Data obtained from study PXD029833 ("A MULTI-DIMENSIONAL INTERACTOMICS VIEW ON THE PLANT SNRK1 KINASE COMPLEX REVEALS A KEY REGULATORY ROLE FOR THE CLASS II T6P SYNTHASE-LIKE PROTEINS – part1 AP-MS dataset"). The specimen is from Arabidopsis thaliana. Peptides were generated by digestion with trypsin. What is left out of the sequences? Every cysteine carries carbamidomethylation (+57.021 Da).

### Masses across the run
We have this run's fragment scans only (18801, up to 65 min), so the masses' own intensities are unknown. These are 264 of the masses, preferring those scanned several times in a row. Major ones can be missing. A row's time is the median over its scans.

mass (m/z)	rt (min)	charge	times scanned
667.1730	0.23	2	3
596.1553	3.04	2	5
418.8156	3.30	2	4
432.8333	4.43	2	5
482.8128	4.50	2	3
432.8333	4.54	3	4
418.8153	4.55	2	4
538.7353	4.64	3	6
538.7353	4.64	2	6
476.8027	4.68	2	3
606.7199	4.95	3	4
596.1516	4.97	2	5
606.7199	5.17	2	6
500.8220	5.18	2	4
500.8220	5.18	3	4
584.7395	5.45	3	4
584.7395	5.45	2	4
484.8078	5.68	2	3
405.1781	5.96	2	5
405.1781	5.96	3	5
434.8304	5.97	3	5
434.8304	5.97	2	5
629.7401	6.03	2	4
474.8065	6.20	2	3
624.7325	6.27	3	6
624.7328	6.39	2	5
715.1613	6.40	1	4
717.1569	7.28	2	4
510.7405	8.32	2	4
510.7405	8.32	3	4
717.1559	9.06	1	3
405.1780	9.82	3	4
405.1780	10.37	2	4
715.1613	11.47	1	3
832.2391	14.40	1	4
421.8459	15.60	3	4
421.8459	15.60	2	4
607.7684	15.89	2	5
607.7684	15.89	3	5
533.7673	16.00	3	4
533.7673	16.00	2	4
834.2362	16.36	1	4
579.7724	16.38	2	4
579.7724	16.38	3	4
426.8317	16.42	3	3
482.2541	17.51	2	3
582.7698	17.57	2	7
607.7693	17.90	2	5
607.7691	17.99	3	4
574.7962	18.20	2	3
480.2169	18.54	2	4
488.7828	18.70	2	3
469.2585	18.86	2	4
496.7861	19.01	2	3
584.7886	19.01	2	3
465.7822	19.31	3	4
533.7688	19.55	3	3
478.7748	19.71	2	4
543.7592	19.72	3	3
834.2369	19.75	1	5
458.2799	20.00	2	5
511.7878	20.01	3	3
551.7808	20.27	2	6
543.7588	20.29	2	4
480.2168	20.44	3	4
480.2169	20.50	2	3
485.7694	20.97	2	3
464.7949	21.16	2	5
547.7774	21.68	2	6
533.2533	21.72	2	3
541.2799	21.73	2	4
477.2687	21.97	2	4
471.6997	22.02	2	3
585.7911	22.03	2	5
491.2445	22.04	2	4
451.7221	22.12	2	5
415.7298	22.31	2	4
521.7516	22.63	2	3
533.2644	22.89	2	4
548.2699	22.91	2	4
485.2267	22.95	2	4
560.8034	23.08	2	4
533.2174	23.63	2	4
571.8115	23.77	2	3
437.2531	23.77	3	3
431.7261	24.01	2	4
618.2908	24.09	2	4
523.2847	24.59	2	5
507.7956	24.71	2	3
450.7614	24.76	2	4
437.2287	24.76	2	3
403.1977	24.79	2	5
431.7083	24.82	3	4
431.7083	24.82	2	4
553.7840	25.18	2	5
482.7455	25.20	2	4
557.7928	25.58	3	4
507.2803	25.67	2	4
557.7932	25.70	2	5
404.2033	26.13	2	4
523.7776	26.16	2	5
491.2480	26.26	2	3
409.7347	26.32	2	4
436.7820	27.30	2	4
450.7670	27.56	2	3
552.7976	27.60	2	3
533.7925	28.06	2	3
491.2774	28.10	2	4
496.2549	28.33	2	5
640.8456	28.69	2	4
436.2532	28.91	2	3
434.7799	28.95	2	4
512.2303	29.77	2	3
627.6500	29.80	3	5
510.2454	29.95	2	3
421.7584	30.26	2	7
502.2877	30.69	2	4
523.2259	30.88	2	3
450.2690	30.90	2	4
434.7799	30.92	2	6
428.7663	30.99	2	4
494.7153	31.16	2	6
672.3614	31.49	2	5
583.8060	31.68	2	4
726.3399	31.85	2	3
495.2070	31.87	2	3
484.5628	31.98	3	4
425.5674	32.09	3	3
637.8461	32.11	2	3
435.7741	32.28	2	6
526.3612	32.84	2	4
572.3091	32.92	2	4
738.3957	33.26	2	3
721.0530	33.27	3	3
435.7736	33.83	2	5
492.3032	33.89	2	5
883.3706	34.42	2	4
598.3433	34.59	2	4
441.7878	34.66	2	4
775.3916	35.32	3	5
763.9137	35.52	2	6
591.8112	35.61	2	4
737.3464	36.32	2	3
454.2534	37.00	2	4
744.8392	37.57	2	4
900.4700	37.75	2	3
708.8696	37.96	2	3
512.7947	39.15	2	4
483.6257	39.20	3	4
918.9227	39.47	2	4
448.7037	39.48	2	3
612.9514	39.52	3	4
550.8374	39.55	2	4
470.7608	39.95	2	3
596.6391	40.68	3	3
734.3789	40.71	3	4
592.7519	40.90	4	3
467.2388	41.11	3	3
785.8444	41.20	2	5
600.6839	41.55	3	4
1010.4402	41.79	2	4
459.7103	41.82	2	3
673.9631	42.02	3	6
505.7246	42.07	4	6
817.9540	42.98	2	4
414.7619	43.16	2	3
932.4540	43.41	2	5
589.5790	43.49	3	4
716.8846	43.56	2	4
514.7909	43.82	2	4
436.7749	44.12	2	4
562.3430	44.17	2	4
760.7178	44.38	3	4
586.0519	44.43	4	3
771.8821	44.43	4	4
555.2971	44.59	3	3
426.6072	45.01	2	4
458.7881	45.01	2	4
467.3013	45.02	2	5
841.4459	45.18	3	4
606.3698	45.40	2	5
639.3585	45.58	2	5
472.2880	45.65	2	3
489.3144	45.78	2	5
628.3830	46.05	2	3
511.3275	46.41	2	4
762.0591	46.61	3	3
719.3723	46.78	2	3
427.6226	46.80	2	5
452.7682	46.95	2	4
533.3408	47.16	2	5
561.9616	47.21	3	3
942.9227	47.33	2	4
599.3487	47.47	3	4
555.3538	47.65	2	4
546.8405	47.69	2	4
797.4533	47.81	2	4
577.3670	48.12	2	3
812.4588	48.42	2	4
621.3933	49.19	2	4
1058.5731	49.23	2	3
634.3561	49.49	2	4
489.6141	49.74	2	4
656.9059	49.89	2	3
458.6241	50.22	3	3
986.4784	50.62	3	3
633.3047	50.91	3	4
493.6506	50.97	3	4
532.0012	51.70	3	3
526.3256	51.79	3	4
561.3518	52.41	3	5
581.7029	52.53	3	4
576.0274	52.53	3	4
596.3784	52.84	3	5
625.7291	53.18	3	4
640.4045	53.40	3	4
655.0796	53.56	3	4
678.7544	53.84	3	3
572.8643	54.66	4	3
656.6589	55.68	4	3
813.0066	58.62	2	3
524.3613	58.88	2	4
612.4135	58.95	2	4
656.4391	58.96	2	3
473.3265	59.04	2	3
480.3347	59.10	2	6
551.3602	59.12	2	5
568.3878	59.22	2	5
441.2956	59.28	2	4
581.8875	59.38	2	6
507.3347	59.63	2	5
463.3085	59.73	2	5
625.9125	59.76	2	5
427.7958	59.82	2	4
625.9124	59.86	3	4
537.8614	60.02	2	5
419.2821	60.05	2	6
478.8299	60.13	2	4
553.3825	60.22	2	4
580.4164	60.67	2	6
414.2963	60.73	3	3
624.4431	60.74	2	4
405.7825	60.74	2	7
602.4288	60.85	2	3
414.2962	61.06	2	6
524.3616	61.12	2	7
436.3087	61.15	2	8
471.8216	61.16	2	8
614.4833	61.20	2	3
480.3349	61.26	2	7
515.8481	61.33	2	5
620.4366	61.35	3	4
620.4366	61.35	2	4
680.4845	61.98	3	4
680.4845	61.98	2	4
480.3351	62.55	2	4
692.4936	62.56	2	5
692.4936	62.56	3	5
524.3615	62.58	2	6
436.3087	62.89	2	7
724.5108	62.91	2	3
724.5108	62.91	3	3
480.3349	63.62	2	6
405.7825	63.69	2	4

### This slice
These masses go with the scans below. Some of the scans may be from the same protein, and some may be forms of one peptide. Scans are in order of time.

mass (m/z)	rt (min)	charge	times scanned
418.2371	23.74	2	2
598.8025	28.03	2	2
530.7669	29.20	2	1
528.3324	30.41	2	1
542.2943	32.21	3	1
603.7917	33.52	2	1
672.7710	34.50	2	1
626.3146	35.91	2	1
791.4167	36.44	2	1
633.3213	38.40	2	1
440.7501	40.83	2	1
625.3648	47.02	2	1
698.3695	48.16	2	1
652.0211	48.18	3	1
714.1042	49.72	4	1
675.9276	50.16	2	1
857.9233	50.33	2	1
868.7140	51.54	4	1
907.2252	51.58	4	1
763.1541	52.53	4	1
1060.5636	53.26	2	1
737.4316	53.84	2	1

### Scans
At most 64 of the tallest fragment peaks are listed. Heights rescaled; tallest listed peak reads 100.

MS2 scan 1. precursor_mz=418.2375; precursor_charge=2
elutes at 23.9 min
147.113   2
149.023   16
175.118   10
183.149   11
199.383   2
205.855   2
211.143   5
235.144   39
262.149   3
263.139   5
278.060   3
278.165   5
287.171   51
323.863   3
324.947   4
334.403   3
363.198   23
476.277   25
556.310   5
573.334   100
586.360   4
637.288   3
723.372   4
Suggested sequence: YVPLTSR [99%]
From: Protein-L-isoaspartate O-methyltransferase 1 (PIMT1, Q42539) (or a close relative)
Peak identities:
- 175.118: y1
- 183.149: int. PL-CO
- 211.143: int. PL
- 235.144: a2
- 262.149: y2
- 263.139: b2
- 278.165: y5-H2O²⁺
- 287.171: y5²⁺
- 363.198: y3
- 476.277: y4
- 556.310: b5-H2O
- 573.334: y5

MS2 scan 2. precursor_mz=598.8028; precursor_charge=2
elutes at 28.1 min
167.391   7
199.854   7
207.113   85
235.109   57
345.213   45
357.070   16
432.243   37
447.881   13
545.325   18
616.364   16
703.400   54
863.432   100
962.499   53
Suggested sequence: AYVCSAISPTK [99%]
From: Ribosome production factor 2 homolog (At3g23620, Q9LUG5)
Peak identities:
- 207.113: a2
- 235.109: b2
- 345.213: y3
- 432.243: y4
- 545.325: y5
- 616.364: y6
- 703.400: y7
- 863.432: y8
- 962.499: y9

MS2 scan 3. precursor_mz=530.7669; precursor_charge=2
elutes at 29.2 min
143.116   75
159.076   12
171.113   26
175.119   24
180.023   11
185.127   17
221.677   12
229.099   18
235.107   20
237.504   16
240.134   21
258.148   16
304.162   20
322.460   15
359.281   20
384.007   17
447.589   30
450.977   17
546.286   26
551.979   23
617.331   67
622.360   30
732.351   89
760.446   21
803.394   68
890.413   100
Suggested sequence: GLSADAIEER [99%]
From: Protein TIC 22-like, chloroplastic (TIC22L, F4J469)
Peak identities:
- 143.116: a2
- 159.076: int. SA
- 171.113: b2
- 175.119: y1
- 185.127: int. AI
- 240.134: b3-H2O
- 258.148: b3
- 304.162: y2
- 546.286: y4
- 617.331: y5
- 732.351: y6
- 803.394: y7
- 890.413: y8

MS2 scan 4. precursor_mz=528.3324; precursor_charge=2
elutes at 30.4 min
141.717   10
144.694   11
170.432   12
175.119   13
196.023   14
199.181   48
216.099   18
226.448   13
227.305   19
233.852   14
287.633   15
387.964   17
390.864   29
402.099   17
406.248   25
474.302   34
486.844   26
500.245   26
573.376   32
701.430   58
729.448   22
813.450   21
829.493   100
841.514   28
Suggested sequence: IIQQVTVVR [99%]
From: At1g06060 (At1g06060, Q9LNE1)
Peak identities:
- 175.119: y1
- 199.181: a2
- 406.248: y7-H2O²⁺
- 474.302: y4
- 573.376: y5
- 701.430: y6
- 829.493: y7

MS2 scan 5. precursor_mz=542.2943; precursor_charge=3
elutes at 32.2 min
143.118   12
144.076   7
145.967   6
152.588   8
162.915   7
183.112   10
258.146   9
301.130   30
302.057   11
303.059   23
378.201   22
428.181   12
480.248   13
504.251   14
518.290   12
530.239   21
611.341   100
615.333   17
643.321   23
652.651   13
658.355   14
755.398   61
Suggested sequence: YHASAIKVPGPEVEK [90%]
From: Nitrilase 2 (NIT2, P32962)
Peak identities:
- 258.146: y2-H2O
- 301.130: b2
- 378.201: y7²⁺
- 480.248: int. PGPEV
- 530.239: b5
- 643.321: b6
- 755.398: y7

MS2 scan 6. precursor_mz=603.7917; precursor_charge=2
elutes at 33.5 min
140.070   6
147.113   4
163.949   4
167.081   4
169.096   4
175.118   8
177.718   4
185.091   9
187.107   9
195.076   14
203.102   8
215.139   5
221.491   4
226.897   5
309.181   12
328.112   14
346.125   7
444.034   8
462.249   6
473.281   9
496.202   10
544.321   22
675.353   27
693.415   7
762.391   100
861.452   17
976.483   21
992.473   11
Suggested sequence: ETDVSMANALR [99%]
From: DNA-directed RNA polymerases II, IV and V subunit 3 (NRPB3, Q39211) (or a close relative)
Peak identities:
- 169.096: int. VS-H2O
- 175.118: y1
- 187.107: int. VS
- 203.102: a2
- 328.112: b3-H2O
- 346.125: b3
- 473.281: y4
- 544.321: y5
- 675.353: y6
- 762.391: y7
- 861.452: y8
- 976.483: y9

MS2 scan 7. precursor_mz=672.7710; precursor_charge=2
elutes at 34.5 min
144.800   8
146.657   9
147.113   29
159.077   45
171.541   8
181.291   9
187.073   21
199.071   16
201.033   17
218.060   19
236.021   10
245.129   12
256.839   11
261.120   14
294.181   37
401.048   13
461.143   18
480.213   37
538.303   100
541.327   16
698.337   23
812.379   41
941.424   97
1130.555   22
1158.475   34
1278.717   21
Suggested sequence: DAGCENCPFFK [99%]
From: Transcription elongation factor SPT4 homolog 2 (At5g63670, Q94C60)
Peak identities:
- 147.113: y1
- 159.077: a2
- 187.073: b2
- 218.060: int. GC
- 245.129: int. PF
- 294.181: y2
- 538.303: y4
- 698.337: y5
- 812.379: y6
- 941.424: y7
- 1158.475: y9

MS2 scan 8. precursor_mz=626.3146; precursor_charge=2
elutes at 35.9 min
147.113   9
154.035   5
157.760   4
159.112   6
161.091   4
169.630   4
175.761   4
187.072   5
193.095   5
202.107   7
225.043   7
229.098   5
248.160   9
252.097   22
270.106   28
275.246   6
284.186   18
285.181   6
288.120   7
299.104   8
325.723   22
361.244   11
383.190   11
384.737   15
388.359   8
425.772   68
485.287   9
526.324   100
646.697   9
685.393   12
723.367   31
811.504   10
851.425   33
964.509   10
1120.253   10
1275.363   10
Suggested sequence: [Acetyl]-ASSLQSSGMLTK [90%]
From: Uncharacterized protein (Q9LSD1)
Peak identities:
- 147.113: y1
- 248.160: y2
- 270.106: b3-H2O
- 288.120: b3
- 361.244: y3
- 383.190: b4-H2O
- 723.367: y7
- 851.425: y8
- 964.509: y9

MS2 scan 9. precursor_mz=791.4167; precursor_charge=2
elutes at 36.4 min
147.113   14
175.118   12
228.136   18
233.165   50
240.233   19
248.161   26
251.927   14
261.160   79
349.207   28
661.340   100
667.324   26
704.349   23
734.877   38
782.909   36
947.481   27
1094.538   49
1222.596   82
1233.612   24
Suggested sequence: IFVQFSRPEETTK [99%]
From: DNA-damage-repair/toleration protein 111 (DRT111, P42698)
Peak identities:
- 147.113: y1
- 228.136: int. VQ
- 233.165: a2
- 248.161: y2
- 261.160: b2
- 349.207: y3
- 661.340: y11²⁺
- 704.349: y6
- 734.877: y12²⁺
- 782.909: precursor-NH3²⁺
- 947.481: y8
- 1094.538: y9
- 1222.596: y10
- 1233.612: b10

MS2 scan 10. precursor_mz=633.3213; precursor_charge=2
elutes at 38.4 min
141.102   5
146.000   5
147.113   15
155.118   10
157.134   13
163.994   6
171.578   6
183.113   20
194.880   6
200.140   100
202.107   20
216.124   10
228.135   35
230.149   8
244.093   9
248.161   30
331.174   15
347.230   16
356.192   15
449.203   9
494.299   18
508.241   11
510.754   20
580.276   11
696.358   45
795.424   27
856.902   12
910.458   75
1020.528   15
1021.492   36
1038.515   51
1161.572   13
Suggested sequence: NLQDVSDFVTK [99%]
From: Peter Pan-like protein (PPAN, Q9ASU7)
Peak identities:
- 147.113: y1
- 200.140: a2
- 228.135: b2
- 230.149: y2-H2O
- 244.093: int. QD
- 248.161: y2
- 347.230: y3
- 356.192: b3
- 449.203: int. VSDF
- 494.299: y4
- 510.754: y9-H2O²⁺
- 696.358: y6
- 795.424: y7
- 910.458: y8
- 1021.492: y9-NH3
- 1038.515: y9

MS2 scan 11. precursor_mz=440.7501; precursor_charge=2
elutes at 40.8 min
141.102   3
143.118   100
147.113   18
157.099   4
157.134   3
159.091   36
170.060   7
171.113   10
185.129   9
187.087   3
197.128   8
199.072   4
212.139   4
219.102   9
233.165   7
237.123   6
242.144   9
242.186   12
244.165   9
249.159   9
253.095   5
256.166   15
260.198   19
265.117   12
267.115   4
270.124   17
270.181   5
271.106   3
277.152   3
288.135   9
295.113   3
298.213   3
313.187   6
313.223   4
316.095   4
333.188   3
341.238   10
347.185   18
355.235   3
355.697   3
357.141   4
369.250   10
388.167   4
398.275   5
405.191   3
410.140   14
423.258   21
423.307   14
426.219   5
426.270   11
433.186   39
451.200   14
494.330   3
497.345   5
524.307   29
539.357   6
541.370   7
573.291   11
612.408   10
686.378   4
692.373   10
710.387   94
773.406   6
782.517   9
Suggested sequence: GIWTYIK [80%]
From: DM2 domain-containing protein (At3g03590, A0A384LAY0), if the peptide is right
Peak identities:
- 143.118: a2
- 147.113: y1
- 159.091: imm. W
- 171.113: b2
- 237.123: int. TY-CO
- 242.186: y2-H2O
- 249.159: int. YI-CO
- 260.198: y2
- 265.117: int. TY
- 270.124: int. WT-H2O
- 277.152: int. YI
- 288.135: int. WT
- 347.185: y5-NH3²⁺
- 355.697: y5²⁺
- 423.258: y3
- 433.186: int. WTY-H2O
- 451.200: int. WTY
- 524.307: y4
- 692.373: y5-H2O
- 710.387: y5

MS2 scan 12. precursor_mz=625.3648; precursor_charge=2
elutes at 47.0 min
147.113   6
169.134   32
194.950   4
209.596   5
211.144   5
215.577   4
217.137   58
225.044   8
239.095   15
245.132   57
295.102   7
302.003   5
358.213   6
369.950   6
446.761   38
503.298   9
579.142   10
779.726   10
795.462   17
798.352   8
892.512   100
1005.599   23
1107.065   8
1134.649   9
Suggested sequence: LMLPYTALSLK [90%]
From: Peter Pan-like protein (PPAN, Q9ASU7)
Peak identities:
- 147.113: y1
- 211.144: int. LP
- 217.137: a2
- 245.132: b2
- 358.213: b3
- 446.761: y8²⁺
- 503.298: y9²⁺
- 795.462: y7
- 892.512: y8
- 1005.599: y9

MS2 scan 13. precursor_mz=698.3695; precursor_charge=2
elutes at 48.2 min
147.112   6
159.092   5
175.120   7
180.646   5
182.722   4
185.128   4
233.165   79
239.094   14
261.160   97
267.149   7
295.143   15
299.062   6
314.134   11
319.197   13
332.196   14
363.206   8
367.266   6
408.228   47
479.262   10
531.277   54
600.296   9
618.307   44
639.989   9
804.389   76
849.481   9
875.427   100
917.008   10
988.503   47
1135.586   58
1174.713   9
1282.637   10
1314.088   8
Suggested sequence: IFFIAWSPDTAK [99%]
From: Actin-depolymerizing factor 2 (ADF2, Q39251)
Peak identities:
- 147.112: y1
- 159.092: imm. W
- 185.128: int. IA
- 233.165: a2
- 261.160: b2
- 267.149: int. FF-CO
- 295.143: int. FF
- 314.134: int. PDT
- 319.197: y3
- 332.196: int. FIA
- 408.228: b3
- 479.262: int. FFIA
- 531.277: y5
- 600.296: y6-H2O
- 618.307: y6
- 804.389: y7
- 875.427: y8
- 988.503: y9
- 1135.586: y10
- 1282.637: y11

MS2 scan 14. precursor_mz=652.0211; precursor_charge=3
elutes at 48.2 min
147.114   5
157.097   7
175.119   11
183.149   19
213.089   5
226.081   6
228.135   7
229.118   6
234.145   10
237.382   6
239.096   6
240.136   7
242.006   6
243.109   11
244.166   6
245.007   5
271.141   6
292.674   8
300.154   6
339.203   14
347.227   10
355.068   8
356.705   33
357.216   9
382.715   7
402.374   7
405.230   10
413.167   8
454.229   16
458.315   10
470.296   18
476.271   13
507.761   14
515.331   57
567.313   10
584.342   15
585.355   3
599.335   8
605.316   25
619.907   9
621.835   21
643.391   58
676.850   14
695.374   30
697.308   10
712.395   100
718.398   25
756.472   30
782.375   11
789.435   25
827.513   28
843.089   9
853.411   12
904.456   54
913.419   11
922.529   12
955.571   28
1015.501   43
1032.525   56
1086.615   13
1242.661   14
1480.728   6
Suggested sequence: KEVINQPLQDALEELSK [99%]
From: DNA-directed RNA polymerases IV and V subunit 4 (NRPD4, Q6DBA5)
Peak identities:
- 147.114: y1
- 228.135: int. IN
- 229.118: int. EV
- 234.145: y2
- 240.136: b2-H2O
- 243.109: int. NQ
- 292.674: b5²⁺
- 300.154: int. DAL
- 339.203: b3-H2O
- 347.227: y3
- 356.705: b6²⁺
- 357.216: b3
- 405.230: b7²⁺
- 454.229: int. PLQD
- 470.296: b4
- 476.271: y4
- 507.761: y9-H2O²⁺
- 567.313: b5-NH3
- 584.342: b5
- 605.316: y5
- 621.835: y11²⁺
- 676.850: y12-H2O²⁺
- 695.374: b6-NH3
- 712.395: b6
- 718.398: y6
- 789.435: y7
- 904.456: y8
- 922.529: b8
- 1015.501: y9-NH3
- 1032.525: y9
- 1242.661: y11

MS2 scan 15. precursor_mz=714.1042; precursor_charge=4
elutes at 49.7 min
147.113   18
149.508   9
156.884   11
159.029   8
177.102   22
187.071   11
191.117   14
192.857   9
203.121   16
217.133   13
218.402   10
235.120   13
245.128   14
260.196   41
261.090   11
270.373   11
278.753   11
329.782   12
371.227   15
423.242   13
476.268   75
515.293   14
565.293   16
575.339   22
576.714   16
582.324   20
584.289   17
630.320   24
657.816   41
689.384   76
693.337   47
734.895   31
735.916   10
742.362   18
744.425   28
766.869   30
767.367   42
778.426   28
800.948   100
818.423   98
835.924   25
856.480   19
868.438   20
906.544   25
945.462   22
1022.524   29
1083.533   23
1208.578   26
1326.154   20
Suggested sequence: FAPHEGTKPFICFIGEGFENVSELK [90%]
From: Ribosome production factor 2 homolog (At3g23620, Q9LUG5)
Peak identities:
- 147.113: y1
- 187.071: int. EG
- 191.117: a2
- 217.133: int. PF-CO
- 235.120: int. PH
- 245.128: int. PF
- 260.196: y2
- 371.227: y3-H2O
- 476.268: y4
- 575.339: y5
- 689.384: y6
- 693.337: b12²⁺
- 766.869: b13²⁺
- 767.367: b13²⁺ 13C
- 818.423: y7
- 868.438: b8
- 1022.524: y9
- 1208.578: y11

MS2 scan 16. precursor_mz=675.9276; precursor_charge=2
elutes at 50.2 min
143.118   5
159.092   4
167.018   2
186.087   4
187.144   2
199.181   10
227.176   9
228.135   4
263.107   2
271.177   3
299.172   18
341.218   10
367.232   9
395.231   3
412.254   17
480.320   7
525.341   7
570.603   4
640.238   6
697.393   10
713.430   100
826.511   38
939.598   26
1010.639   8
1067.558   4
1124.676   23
Suggested sequence: LLNALLPILQSR [90%]
From: WD repeat protein (PCP1, Q8L403)
Peak identities:
- 186.087: int. NA
- 199.181: a2
- 227.176: b2
- 228.135: int. LN
- 299.172: int. LNA
- 341.218: b3
- 395.231: b4-NH3
- 412.254: b4
- 525.341: b5
- 713.430: y6
- 826.511: y7
- 939.598: y8
- 1010.639: y9
- 1124.676: y10

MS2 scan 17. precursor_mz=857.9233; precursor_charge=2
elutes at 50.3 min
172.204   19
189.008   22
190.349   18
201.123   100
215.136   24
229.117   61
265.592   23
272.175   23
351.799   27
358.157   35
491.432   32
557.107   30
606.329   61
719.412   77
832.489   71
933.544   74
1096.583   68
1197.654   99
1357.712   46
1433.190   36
Suggested sequence: DLECTYTIICSIVK [99%]
From: Eukaryotic translation initiation factor 3 subunit M (F14P3.15, Q8W4A0)
Peak identities:
- 201.123: a2
- 229.117: b2
- 358.157: b3
- 606.329: y5
- 719.412: y6
- 832.489: y7
- 933.544: y8
- 1197.654: y10
- 1357.712: y11

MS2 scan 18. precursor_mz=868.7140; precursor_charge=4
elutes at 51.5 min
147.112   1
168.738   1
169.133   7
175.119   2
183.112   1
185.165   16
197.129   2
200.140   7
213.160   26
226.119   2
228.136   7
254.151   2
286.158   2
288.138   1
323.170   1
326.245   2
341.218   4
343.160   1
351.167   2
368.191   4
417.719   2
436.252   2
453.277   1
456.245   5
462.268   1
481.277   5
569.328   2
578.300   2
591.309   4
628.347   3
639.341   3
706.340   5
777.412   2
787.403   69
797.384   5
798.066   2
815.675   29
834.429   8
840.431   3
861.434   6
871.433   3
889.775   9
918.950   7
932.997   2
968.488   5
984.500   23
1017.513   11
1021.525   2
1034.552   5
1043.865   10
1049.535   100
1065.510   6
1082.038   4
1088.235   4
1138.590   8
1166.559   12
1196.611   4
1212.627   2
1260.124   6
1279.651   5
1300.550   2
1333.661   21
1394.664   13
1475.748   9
Suggested sequence: LVIPVGNIFQDLQVVDKNSDGSVSIKDETSVR [99%]
From: Protein-L-isoaspartate O-methyltransferase 1 (PIMT1, Q42539)
Peak identities:
- 169.133: int. PV-CO
- 175.119: y1
- 185.165: a2
- 197.129: int. PV
- 200.140: int. NI-CO
- 213.160: b2
- 228.136: int. NI
- 254.151: int. PVG
- 326.245: b3
- 341.218: int. LQV
- 368.191: int. PVGN
- 417.719: y7²⁺
- 456.245: int. DLQV
- 462.268: y4
- 481.277: int. PVGNI
- 591.309: y5
- 628.347: int. PVGNIF
- 639.341: y12²⁺
- 706.340: y6
- 787.403: y29⁴⁺
- 797.384: y15²⁺
- 815.675: y30⁴⁺
- 834.429: y7
- 840.431: y23³⁺
- 861.434: y16²⁺
- 918.950: y17²⁺
- 968.488: y18²⁺
- 1017.513: y9-NH3
- 1034.552: y9
- 1049.535: y29³⁺
- 1082.038: y20²⁺
- 1138.590: y21²⁺
- 1260.124: y23²⁺
- 1333.661: y24²⁺
- 1475.748: y27²⁺

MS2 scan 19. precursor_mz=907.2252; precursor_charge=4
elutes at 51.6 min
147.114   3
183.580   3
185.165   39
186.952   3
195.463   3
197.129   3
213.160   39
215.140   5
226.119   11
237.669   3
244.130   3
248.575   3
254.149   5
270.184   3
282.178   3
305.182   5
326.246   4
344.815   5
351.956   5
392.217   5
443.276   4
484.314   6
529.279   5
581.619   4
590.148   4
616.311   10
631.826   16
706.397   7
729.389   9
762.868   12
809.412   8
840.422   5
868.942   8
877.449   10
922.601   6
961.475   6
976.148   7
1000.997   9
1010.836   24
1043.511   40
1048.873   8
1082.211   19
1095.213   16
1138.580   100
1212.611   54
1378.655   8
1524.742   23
Suggested sequence: LVIGTLSQDKFPQISFDLVFDKEFELSHSGTK [90%]
From: Histone deacetylase HDT2 (HDT2, Q56WH4)
Peak identities:
- 147.114: y1
- 185.165: a2
- 197.129: int. TL-H2O
- 213.160: b2
- 215.140: int. TL
- 226.119: int. PQ
- 244.130: int. DK
- 270.184: int. VIG
- 305.182: y3
- 326.246: b3
- 392.217: y4
- 484.314: b5
- 529.279: y5
- 616.311: y6
- 631.826: y11²⁺
- 729.389: y7
- 762.868: y13²⁺
- 840.422: y8-H2O
- 868.942: y15²⁺
- 1043.511: y18²⁺
- 1138.580: y30³⁺
- 1212.611: y21²⁺
- 1524.742: y13

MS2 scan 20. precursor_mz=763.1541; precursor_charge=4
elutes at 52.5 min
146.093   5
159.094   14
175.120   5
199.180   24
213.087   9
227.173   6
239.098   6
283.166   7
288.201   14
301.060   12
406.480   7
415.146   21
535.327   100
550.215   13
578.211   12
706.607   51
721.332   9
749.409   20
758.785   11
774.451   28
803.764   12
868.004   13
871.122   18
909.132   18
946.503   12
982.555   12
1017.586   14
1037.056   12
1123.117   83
Suggested sequence: ILPDSDYPDWLWHLLDKRPALSELR via the M+1 peak [90%]
From: Large ribosomal subunit protein mL54 (AN1_LOCUS11437, A0A654F383)
Peak identities:
- 159.094: imm. W
- 175.120: y1
- 199.180: a2
- 213.087: int. PD
- 227.173: b2
- 288.201: y2
- 415.146: int. PDSD
- 535.327: y9²⁺
- 578.211: int. PDSDY
- 774.451: y13²⁺
- 909.132: y22³⁺
- 1123.117: y18²⁺

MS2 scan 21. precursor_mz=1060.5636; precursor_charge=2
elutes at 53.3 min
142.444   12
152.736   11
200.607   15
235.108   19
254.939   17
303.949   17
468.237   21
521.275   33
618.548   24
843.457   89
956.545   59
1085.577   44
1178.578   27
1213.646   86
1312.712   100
Suggested sequence: YAFALELVQELPESIELR [90%]
From: hypothetical protein (AT9943_LOCUS17127, A0A5S9XY13)
Peak identities:
- 235.108: b2
- 843.457: y7
- 956.545: y8
- 1085.577: y9
- 1213.646: y10
- 1312.712: y11

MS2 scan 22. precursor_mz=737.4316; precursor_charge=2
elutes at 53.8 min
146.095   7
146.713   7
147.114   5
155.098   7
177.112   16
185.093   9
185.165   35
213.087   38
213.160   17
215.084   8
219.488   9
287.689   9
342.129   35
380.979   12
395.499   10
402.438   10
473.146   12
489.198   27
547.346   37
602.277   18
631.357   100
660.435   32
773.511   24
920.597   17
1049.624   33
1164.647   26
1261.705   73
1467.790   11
Suggested sequence: LVPDEFIISLLSK [99%]
From: Probable adenylate kinase 6, chloroplastic (At2g39270, Q84JF7)
Peak identities:
- 147.114: y1
- 185.093: int. PD-CO
- 185.165: a2
- 213.087: int. PD
- 213.160: b2
- 342.129: int. PDE
- 489.198: int. PDEF
- 547.346: y5
- 631.357: y11²⁺
- 660.435: y6
- 773.511: y7
- 920.597: y8
- 1049.624: y9
- 1164.647: y10
- 1261.705: y11

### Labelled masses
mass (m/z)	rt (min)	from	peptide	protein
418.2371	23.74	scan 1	YVPLTSR	PIMT1 (or a close relative)
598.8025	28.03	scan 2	AYVCSAISPTK	At3g23620
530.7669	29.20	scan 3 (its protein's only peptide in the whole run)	GLSADAIEER	TIC22L (rests on one peptide)
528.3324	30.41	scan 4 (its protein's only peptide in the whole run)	IIQQVTVVR	At1g06060 (Q9LNE1) (rests on one peptide)
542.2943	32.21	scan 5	YHASAIKVPGPEVEK	NIT2
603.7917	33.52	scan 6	ETDVSMANALR	NRPB3 (or a close relative)
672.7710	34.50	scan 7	DAGCENCPFFK	At5g63670
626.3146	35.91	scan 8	[Acetyl]-ASSLQSSGMLTK	Uncharacterized protein (Q9LSD1)
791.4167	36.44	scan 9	IFVQFSRPEETTK	DRT111
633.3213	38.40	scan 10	NLQDVSDFVTK	PPAN
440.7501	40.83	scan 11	GIWTYIK (uncertain)	DM2 domain-containing protein (A0A384LAY0), if the peptide is right
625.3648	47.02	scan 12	LMLPYTALSLK	PPAN
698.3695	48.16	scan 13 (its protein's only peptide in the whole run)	IFFIAWSPDTAK	ADF2 (rests on one peptide)
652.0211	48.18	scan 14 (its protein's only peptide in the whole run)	KEVINQPLQDALEELSK	NRPD4 (rests on one peptide)
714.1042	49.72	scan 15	FAPHEGTKPFICFIGEGFENVSELK	At3g23620
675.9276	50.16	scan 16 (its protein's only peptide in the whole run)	LLNALLPILQSR	PCP1 (rests on one peptide)
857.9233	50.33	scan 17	DLECTYTIICSIVK	F14P3.15
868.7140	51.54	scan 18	LVIPVGNIFQDLQVVDKNSDGSVSIKDETSVR	PIMT1
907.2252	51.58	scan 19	LVIGTLSQDKFPQISFDLVFDKEFELSHSGTK	HDT2
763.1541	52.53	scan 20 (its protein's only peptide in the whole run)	ILPDSDYPDWLWHLLDKRPALSELR via the M+1 peak	Large ribosomal subunit protein mL54 (A0A654F383) (rests on one peptide)
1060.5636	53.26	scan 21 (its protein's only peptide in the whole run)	YAFALELVQELPESIELR	hypothetical protein (A0A5S9XY13) (rests on one peptide)
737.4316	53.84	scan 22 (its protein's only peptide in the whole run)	LVPDEFIISLLSK	At2g39270 (rests on one peptide)

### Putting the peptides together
- Scans 1 and 18: 2 peptides of Protein-L-isoaspartate O-methyltransferase 1 (PIMT1, Q42539). These scans cover residues 185-223 of its 230 residues. 1 of the peptides could also come from a close relative.
- Scans 2 and 15: 2 peptides of Ribosome production factor 2 homolog (At3g23620, Q9LUG5). These scans cover residues 136-160 and 186-196 of its 314 residues.
- Scans 10 and 12: 2 peptides of Peter Pan-like protein (PPAN, Q9ASU7). These scans cover residues 58-68 and 229-239 of its 345 residues.